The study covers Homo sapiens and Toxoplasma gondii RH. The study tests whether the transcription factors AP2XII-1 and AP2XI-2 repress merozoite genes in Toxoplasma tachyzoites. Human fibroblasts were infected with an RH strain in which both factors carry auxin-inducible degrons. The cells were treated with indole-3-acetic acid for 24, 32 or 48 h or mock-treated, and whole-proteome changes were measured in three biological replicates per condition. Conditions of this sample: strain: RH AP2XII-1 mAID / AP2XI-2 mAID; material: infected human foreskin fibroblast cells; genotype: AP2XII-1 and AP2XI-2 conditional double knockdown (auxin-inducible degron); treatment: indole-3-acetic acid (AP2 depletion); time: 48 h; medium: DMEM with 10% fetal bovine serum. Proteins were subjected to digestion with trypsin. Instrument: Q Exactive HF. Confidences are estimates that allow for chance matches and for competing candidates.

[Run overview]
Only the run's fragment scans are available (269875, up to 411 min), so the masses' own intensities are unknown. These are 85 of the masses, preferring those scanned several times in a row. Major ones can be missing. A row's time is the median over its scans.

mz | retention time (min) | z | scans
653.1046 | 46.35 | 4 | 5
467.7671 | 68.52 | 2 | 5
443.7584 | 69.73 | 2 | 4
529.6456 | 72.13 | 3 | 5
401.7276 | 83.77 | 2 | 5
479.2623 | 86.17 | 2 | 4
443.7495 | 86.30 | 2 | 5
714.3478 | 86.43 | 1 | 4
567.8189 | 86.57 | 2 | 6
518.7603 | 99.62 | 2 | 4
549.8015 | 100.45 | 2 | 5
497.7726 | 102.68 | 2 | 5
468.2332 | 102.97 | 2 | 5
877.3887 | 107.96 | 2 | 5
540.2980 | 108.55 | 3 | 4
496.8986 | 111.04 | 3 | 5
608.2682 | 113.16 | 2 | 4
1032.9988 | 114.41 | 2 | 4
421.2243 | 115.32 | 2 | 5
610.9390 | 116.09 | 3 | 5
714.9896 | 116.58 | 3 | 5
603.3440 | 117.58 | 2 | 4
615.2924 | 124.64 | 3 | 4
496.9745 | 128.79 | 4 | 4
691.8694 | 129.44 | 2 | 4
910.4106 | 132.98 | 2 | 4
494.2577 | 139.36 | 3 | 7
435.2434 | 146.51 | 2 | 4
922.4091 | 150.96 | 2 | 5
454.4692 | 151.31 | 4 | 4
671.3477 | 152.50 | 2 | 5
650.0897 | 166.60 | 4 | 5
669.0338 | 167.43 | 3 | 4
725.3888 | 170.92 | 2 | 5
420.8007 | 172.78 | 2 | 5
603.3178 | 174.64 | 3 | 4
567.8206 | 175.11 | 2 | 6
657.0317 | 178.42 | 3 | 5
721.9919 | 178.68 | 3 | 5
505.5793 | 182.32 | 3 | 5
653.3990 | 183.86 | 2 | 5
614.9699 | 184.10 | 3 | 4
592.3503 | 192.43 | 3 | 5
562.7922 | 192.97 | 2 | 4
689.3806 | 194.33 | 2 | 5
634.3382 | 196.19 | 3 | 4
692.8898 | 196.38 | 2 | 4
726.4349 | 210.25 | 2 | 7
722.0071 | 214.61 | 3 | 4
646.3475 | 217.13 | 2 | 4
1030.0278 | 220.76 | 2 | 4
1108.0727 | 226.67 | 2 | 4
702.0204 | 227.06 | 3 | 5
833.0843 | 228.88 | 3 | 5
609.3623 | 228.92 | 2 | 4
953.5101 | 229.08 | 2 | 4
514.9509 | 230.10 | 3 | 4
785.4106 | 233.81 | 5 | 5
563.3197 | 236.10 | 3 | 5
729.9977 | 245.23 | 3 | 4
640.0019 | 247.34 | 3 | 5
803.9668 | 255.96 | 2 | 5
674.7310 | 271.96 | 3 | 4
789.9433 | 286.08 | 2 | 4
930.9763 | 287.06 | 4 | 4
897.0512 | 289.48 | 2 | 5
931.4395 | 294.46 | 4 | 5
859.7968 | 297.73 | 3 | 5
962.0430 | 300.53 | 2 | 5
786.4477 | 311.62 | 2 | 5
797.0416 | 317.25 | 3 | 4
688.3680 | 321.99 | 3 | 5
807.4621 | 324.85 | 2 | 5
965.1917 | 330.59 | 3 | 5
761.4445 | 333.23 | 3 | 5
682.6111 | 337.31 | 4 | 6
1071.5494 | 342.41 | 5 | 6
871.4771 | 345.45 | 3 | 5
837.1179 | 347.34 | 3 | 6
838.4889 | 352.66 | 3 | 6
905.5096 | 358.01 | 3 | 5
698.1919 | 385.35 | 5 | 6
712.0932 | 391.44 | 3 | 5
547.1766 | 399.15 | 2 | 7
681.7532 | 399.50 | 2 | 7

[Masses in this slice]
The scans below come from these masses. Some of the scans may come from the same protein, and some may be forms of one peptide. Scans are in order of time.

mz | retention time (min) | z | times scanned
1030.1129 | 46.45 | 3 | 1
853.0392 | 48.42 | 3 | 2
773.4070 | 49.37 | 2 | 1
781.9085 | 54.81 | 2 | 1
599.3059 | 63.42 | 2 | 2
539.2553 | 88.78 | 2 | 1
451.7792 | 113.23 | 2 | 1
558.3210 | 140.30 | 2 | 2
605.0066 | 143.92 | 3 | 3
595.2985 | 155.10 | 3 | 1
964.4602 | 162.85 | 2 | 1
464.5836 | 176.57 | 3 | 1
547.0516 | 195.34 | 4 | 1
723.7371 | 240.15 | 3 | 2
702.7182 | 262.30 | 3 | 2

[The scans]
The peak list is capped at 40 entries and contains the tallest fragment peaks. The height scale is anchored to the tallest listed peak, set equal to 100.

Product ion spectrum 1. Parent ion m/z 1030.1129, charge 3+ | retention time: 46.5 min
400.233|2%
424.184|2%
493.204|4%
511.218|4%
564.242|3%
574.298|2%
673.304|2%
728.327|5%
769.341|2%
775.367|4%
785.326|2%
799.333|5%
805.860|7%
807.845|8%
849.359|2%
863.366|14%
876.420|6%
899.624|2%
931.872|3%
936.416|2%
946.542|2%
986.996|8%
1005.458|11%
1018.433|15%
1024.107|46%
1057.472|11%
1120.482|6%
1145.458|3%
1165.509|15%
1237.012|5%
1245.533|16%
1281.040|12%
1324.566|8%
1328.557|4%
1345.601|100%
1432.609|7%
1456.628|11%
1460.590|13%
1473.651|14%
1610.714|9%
Interpreted peaks: y13 at 1345.601 | precursor-18^3+ at 1024.107 | y23^2+ at 1245.533 | y22^2+ at 1165.509 | b16-18^2+ at 863.366 | y14 at 1473.651 | b14-18 at 1460.590 | y24^2+ at 1281.040 | y14-17 at 1456.628 | y20^2+ at 1057.472 | y10 at 1005.458 | y15 at 1610.714 | y25^2+ at 1324.566 | y15^2+ at 805.860 | y9 at 876.420 | y11 at 1120.482 | y23-17^2+ at 1237.012 | b15-18^2+ at 799.333 | y14-18^2+ at 728.327 | y13-17 at 1328.557 | y8 at 775.367 | b5-17 at 511.218 | y13^2+ at 673.304 | y4 at 400.233 | b4-17 at 424.184 | y6 at 574.298
Peptide call: QPTNSAC[Carbamidomethyl]SESSESLHQPQDETSNSSPAGR
P(correct): 99%
Also possible: none close
Protein: Ribosomal RNA-processing protein 43 (BN1205_033760, A0A0F7UY32, Toxoplasma gondii)

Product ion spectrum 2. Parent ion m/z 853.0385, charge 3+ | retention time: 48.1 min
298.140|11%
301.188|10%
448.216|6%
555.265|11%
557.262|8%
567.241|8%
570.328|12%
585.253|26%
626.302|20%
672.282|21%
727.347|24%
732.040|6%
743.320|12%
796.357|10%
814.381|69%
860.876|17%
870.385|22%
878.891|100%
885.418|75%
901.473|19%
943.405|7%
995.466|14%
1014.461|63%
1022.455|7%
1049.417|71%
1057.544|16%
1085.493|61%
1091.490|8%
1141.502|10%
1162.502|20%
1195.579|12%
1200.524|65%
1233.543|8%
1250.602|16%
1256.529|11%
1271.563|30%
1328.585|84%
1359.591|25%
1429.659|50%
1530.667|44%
Interpreted peaks: y17^2+ at 878.891 | y13 at 1328.585 | y8 at 885.418 | y7 at 814.381 | y11 at 1200.524 | y9 at 1014.461 | y10 at 1085.493 | y15 at 1530.667 | y12 at 1271.563 | int(PAETGE) at 585.253 | y6 at 727.347 | y17-17^2+ at 870.385 | b7 at 672.282 | y5 at 626.302 | y23-17^2+ at 1162.502 | y4 at 555.265 | int(PAE) at 298.140 | y18^2+ at 943.405 | y20^2+ at 1022.455
Peptide call: DTPAETGEPETTGADAEASTAENHR
P(correct): 99%
Also possible: none close
Protein: PUB domain-containing protein (BN1205_018650, V4ZRR6, Toxoplasma gondii)

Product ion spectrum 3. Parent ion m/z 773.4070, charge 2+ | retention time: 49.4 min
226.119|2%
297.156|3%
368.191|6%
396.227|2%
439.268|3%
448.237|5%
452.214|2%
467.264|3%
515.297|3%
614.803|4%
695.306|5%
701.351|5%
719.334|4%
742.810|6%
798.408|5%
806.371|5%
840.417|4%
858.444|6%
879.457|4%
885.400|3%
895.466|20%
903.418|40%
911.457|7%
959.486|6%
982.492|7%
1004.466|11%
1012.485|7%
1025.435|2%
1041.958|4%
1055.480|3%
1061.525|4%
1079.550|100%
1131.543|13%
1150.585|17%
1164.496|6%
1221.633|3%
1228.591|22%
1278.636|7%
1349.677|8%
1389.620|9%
Interpreted peaks: y11 at 1079.550 | y9 at 895.466 | y12 at 1150.585 | y15 at 1349.677 | y10 at 982.492 | y14 at 1278.636 | int(PAGAA) at 368.191 | y8 at 798.408 | y9^2+ at 448.237 | y7 at 701.351 | y11-18 at 1061.525 | b6 at 467.264 | y13 at 1221.633 | int(PAGA) at 297.156 | a6 at 439.268 | int(PAG) at 226.119 | b5 at 396.227
Peptide call: VPAGAAPSPPPTADAAR
P(correct): 99%
Also possible: none close
Protein: PUB domain-containing protein (BN1205_018650, V4ZRR6, Toxoplasma gondii)

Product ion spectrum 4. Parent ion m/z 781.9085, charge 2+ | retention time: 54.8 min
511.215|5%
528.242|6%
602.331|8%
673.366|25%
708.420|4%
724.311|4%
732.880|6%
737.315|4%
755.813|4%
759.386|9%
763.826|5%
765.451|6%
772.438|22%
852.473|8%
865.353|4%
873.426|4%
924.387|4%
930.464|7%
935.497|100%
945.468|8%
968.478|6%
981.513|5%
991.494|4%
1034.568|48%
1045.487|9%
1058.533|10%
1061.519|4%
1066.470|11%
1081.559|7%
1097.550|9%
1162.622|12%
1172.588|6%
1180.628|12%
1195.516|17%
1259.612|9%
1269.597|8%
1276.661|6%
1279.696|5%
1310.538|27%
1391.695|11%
Interpreted peaks: no ion series assigned
Peptide call: none found

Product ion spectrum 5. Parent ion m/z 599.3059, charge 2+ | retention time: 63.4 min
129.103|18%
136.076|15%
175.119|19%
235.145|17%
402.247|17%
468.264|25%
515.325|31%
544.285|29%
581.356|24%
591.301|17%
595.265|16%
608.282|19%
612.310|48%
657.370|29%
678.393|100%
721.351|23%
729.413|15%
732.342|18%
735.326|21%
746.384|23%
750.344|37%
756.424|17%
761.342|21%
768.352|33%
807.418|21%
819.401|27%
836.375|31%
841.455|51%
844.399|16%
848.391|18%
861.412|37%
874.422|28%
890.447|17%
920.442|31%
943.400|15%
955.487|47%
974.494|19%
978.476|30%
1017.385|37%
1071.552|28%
Interpreted peaks: y6 at 678.393 | y7 at 841.455 | y8 at 955.487 | y5 at 515.325 | y1 at 175.119 | y4 at 402.247 | immonium Y at 136.076
Peptide call: AGNNYYLAGVR
P(correct): 99%
Also possible: none close
Protein: Ribosomal RNA-processing protein 43 (BN1205_033760, A0A0F7UY32, Toxoplasma gondii)

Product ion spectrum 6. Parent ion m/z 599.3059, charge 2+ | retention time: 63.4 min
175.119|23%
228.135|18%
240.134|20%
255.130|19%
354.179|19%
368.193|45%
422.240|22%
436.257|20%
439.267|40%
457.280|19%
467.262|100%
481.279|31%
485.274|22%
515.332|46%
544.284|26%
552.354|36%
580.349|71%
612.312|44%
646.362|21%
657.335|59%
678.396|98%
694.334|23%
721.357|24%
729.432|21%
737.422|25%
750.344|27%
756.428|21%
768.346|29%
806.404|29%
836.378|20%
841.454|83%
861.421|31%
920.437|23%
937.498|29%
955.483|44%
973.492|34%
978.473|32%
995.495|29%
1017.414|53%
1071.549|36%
The same precursor as scan 5 and at about the same time. The peaks in common include scan 5's y1, y5, y6 and y7.
Interpreted peaks: y6 at 678.396 | y7 at 841.454 | y5 at 515.332 | y1 at 175.119 | int(AGV) at 228.135
Peptide call: AGNNYYLAGVR
P(correct): 99%
Also possible: none close
Protein: Ribosomal RNA-processing protein 43 (BN1205_033760, A0A0F7UY32, Toxoplasma gondii)

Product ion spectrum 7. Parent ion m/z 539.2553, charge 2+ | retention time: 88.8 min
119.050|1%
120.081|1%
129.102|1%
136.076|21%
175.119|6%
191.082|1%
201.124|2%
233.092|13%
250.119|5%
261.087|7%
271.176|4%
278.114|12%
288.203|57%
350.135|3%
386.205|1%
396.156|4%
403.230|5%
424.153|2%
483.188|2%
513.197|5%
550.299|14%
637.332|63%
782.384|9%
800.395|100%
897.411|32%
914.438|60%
Interpreted peaks: y6 at 800.395 | y5 at 637.332 | y7 at 914.438 | y2 at 288.203 | y7-17 at 897.411 | immonium Y at 136.076 | y4 at 550.299 | b2 at 278.114 | y6-18 at 782.384 | b2-17 at 261.087 | y1 at 175.119 | a2 at 250.119 | int(YSFD) at 513.197 | y3 at 403.230 | y2-17 at 271.176 | int(SFD) at 350.135 | b3-17 at 424.153 | immonium F at 120.081 | y3-17 at 386.205
Peptide call: YNYSFDIR
P(correct): 99%
Also possible: none close
Protein: S15 sporozoite-expressed protein (TGRH88_055940, A0A7J6JZK0, Toxoplasma gondii)

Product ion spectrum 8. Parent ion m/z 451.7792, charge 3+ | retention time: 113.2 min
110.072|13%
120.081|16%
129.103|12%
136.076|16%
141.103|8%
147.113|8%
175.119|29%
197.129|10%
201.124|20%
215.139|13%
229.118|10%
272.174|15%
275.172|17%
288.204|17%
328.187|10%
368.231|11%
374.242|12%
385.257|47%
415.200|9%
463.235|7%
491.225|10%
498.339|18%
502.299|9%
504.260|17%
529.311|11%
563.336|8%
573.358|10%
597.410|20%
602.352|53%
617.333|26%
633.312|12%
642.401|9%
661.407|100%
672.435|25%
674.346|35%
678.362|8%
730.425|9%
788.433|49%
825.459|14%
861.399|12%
Interpreted peaks: no ion series assigned
Peptide call: unidentified
Some peaks fit a peptide that may have been co-isolated: LWDLVAGK (2+), giving y1 at 147.113 | y3 at 275.172 | y4 at 374.242 | b3 at 415.200 | y6 at 602.352 | y7 at 788.433

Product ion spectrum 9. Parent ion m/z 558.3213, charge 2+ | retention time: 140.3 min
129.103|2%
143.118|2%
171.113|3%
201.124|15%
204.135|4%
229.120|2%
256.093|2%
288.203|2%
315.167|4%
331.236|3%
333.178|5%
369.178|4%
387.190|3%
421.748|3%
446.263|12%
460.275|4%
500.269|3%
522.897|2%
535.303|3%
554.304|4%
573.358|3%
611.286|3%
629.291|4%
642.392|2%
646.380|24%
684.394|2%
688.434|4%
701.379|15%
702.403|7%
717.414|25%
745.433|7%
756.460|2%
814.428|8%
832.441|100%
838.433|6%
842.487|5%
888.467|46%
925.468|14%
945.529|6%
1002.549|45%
Interpreted peaks: y8 at 832.441 | y10 at 1002.549 | y7 at 717.414 | int(LD-28) at 201.124 | y4 at 446.263 | y8-18 at 814.428 | y9 at 945.529 | b2 at 171.113 | int(LDSA) at 387.190 | int(LD) at 229.120 | y1-18 at 129.103 | a2 at 143.118
Peptide call: LGLDSAIVAEK
P(correct): 95%
Also possible: none close
Protein: Uncharacterized protein (TGVEG_276200, V5B323, Toxoplasma gondii)

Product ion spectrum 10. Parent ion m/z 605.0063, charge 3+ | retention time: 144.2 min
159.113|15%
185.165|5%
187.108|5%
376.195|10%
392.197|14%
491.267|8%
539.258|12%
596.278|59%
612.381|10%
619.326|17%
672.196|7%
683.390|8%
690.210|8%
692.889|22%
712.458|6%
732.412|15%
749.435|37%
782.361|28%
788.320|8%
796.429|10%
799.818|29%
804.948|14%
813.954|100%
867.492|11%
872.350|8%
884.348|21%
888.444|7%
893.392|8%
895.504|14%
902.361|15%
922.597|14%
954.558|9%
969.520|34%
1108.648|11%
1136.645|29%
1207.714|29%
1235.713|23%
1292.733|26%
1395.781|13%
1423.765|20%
Interpreted peaks: y16^2+ at 813.954 | y15^2+ at 749.435 | y14^2+ at 692.889 | y7 at 619.326 | y8 at 732.412 | a2 at 159.113 | y16-18^2+ at 804.948 | y4 at 392.197 | b16-18^2+ at 796.429 | y5 at 491.267 | b2 at 187.108
Peptide call: SVELTRPQAVLGAVGMGK
P(correct): 90%
Also possible: none close
Protein: S15 sporozoite-expressed protein (TGRH88_055940, A0A7J6JZK0, Toxoplasma gondii)

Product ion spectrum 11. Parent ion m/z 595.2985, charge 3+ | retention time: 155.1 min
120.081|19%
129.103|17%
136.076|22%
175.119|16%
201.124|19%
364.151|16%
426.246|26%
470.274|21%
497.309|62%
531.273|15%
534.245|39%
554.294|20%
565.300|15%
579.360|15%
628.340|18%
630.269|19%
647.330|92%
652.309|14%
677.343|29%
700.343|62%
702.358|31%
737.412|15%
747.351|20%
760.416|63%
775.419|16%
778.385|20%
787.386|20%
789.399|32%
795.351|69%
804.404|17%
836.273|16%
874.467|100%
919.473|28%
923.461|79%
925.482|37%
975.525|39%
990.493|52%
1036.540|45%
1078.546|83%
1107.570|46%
Interpreted peaks: y7 at 923.461 | y6 at 795.351 | y11^2+ at 700.343 | y9 at 1107.570 | y8 at 1036.540 | immonium Y at 136.076 | y9^2+ at 554.294 | y13^2+ at 778.385 | a2 at 201.124 | y1-18 at 129.103 | int(YEA) at 364.151 | y4 at 565.300
Peptide call: EVGVYEALKDDSW[Dioxidation]LK
P(correct): 85%
Also possible: something else, 15%
Protein: Malate dehydrogenase, cytoplasmic (MDH1, P40925, Homo sapiens)

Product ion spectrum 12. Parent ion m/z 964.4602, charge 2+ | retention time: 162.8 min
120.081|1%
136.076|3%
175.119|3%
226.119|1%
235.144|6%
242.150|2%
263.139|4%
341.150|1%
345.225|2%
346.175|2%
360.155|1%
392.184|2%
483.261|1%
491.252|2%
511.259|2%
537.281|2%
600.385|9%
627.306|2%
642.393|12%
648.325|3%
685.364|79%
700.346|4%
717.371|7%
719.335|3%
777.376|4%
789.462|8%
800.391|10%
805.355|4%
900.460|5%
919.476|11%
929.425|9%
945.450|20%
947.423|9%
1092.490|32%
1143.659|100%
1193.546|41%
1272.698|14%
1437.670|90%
Interpreted peaks: y12 at 1437.670 | y6 at 685.364 | y10 at 1193.546 | y9 at 1092.490 | y7 at 800.391 | y8 at 929.425 | a2 at 235.144 | b2 at 263.139 | y1 at 175.119 | immonium Y at 136.076 | y12^2+ at 719.335 | int(PFT) at 346.175 | int(YID) at 392.184 | y3 at 345.225 | b4 at 491.252 | immonium F at 120.081 | int(DPF) at 360.155
Peptide call: VYIDPFTYEDPNEAVR
P(correct): 99%
Also possible: none close
Protein: Ephrin type-B receptor 3 (EPHB3, P54753, Homo sapiens) (or a close relative)

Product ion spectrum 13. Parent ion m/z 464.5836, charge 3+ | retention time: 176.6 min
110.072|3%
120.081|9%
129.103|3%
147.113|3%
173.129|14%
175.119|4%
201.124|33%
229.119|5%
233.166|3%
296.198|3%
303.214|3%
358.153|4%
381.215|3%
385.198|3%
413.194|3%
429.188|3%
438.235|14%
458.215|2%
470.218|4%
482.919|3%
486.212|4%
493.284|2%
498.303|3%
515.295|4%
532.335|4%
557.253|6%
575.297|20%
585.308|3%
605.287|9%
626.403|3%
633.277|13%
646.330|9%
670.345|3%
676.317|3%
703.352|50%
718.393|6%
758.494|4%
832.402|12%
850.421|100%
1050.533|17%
Interpreted peaks: y8 at 850.421 | y7 at 703.352 | a2 at 201.124 | y5 at 575.297 | y10 at 1050.533 | y4 at 438.235 | immonium F at 120.081 | y6 at 646.330 | b2 at 229.119 | int(HGY) at 358.153 | y3 at 381.215 | y1-18 at 129.103 | int(AHGY) at 429.188 | immonium H at 110.072 | int(FGAH) at 413.194 | y1 at 147.113
Peptide call: DLISIFGAHGYAK
P(correct): 99%
Also possible: none close
Protein: Uncharacterized protein (BN1205_030470, B9PZS1, Toxoplasma gondii)

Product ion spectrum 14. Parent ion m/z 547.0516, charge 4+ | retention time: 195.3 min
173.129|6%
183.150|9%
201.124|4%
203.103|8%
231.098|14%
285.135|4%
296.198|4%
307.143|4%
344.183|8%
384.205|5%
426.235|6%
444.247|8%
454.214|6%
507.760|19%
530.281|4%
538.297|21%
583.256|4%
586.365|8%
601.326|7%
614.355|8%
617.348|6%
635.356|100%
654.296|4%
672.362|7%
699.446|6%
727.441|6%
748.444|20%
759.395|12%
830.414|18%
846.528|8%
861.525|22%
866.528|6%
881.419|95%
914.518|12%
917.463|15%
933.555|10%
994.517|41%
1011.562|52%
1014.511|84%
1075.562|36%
Interpreted peaks: y9-64 at 1011.562 | y9 at 1075.562 | y8-64 at 914.518 | b6 at 614.355 | b4 at 444.247 | a7 at 699.446 | b7 at 727.441 | b4-18 at 426.235 | y6^2+ at 384.205
Peptide call: KVDTIGLVFHPPNM[Oxidation]FINVK
P(correct): 90%
Also possible: none close
Protein: S15 sporozoite-expressed protein (TGRH88_055940, A0A7J6JZK0, Toxoplasma gondii)
Another precursor seems to contribute: SLLTVLPSASAAFAHR (3+), giving b2 at 201.124 | y5 at 601.326 | y6 at 672.362 | y7 at 759.395 | y9 at 917.463 | y10 at 1014.511

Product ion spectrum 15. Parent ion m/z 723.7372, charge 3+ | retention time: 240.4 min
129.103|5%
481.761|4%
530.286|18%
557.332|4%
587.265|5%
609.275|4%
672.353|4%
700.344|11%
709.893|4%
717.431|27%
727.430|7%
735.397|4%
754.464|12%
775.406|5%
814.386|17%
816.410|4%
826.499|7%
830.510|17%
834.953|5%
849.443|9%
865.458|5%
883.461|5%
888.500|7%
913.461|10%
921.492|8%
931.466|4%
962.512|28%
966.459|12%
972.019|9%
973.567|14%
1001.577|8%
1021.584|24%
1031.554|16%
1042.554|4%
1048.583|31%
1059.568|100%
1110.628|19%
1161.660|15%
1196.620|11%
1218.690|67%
Interpreted peaks: y9 at 1059.568 | y8 at 962.512 | b10 at 1110.628 | y9^2+ at 530.286 | b9 at 973.567 | int(PPNMFI) at 700.344 | y10 at 1196.620 | b7 at 727.430 | b8 at 826.499 | int(PPNMF) at 587.265 | y1-18 at 129.103 | b14^2+ at 775.406 | y7 at 865.458 | y9-17 at 1042.554 | y8^2+ at 481.761 | y11^2+ at 672.353 | b5 at 557.332 | b13^2+ at 709.893
Peptide call: KVDTIGLVFHPPNMFINVK
P(correct): 99%
Also possible: none close
Protein: S15 sporozoite-expressed protein (TGRH88_055940, A0A7J6JZK0, Toxoplasma gondii)

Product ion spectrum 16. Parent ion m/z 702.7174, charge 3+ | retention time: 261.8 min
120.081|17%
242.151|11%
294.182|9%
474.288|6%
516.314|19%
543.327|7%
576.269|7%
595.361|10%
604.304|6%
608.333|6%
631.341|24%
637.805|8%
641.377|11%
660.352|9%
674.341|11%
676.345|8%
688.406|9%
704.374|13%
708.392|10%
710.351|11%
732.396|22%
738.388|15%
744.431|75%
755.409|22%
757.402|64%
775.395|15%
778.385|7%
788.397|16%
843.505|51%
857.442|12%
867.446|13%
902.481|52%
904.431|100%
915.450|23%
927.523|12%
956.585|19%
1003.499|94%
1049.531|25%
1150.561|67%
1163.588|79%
Interpreted peaks: b8 at 904.431 | b9 at 1003.499 | y7 at 744.431 | b10 at 1150.561 | y8 at 843.505 | y6 at 631.341 | y9 at 956.585 | y5 at 516.314 | immonium F at 120.081 | b7 at 775.395 | int(QL) at 242.151 | y10-18^2+ at 543.327
Peptide call: KTSETDIEVFLVIDGQLAK
P(correct): 90%
Also possible: none close
Protein: S15 sporozoite-expressed protein (TGRH88_055940, A0A7J6JZK0, Toxoplasma gondii)

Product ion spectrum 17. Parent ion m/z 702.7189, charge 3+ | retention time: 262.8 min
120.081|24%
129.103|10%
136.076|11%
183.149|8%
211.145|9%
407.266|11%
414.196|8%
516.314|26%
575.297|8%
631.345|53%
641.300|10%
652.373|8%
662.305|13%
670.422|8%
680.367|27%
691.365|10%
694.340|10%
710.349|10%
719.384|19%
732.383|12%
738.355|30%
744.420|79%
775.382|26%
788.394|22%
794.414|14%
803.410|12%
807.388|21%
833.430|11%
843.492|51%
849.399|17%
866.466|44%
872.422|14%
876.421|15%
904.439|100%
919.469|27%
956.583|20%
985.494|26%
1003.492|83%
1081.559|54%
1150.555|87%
Same precursor as scan 16. Shared peaks include that scan's b8, b9, b10, y5, y6, y7, y8 and y9.
Interpreted peaks: b8 at 904.439 | b10 at 1150.555 | b9 at 1003.492 | y7 at 744.420 | y6 at 631.345 | y8 at 843.492 | b9-18 at 985.494 | y5 at 516.314 | b7 at 775.382 | immonium F at 120.081 | y9 at 956.583 | b6 at 662.305 | y1-18 at 129.103 | int(IDGQ) at 414.196
Peptide call: KTSETDIEVFLVIDGQLAK
P(correct): 99%
Also possible: none close
Protein: S15 sporozoite-expressed protein (TGRH88_055940, A0A7J6JZK0, Toxoplasma gondii)

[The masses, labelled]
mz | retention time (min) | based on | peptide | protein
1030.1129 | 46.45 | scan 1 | QPTNSAC[Carbamidomethyl]SESSESLHQPQDETSNSSPAGR | Ribosomal RNA-processing protein 43 (A0A0F7UY32)
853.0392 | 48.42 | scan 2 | DTPAETGEPETTGADAEASTAENHR | PUB domain-containing protein (V4ZRR6)
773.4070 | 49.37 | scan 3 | VPAGAAPSPPPTADAAR | PUB domain-containing protein (V4ZRR6)
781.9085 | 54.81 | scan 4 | unassigned | -
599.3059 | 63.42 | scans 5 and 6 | AGNNYYLAGVR | Ribosomal RNA-processing protein 43 (A0A0F7UY32)
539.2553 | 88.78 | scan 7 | YNYSFDIR | S15 sporozoite-expressed protein (A0A7J6JZK0)
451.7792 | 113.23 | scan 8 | unassigned | -
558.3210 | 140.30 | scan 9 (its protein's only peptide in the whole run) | LGLDSAIVAEK | Uncharacterized protein (V5B323) (rests on one peptide)
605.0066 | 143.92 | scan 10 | SVELTRPQAVLGAVGMGK | S15 sporozoite-expressed protein (A0A7J6JZK0)
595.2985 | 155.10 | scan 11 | EVGVYEALKDDSW[Dioxidation]LK | MDH1
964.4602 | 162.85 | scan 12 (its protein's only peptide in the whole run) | VYIDPFTYEDPNEAVR | EPHB3 (or a close relative) (rests on one peptide)
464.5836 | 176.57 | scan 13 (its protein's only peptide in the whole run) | DLISIFGAHGYAK | Uncharacterized protein (B9PZS1) (rests on one peptide)
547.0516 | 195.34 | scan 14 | KVDTIGLVFHPPNM[Oxidation]FINVK | S15 sporozoite-expressed protein (A0A7J6JZK0)
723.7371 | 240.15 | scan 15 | KVDTIGLVFHPPNMFINVK | S15 sporozoite-expressed protein (A0A7J6JZK0)
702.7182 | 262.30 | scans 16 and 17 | KTSETDIEVFLVIDGQLAK | S15 sporozoite-expressed protein (A0A7J6JZK0)

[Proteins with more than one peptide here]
- Scans 1, 5 and 6: 2 peptides of Ribosomal RNA-processing protein 43 (BN1205_033760, A0A0F7UY32, Toxoplasma gondii). These scans cover residues 66-76 and 93-121 of its 378 residues.
- Scans 2 and 3: 2 peptides of PUB domain-containing protein (BN1205_018650, V4ZRR6, Toxoplasma gondii). These scans cover residues 276-300 and 666-682 of its 1011 residues.
- Scans 7, 10, 14, 15, 16 and 17: 4 peptides of S15 sporozoite-expressed protein (TGRH88_055940, A0A7J6JZK0, Toxoplasma gondii). These scans cover residues 271-307 and 330-356 of its 448 residues.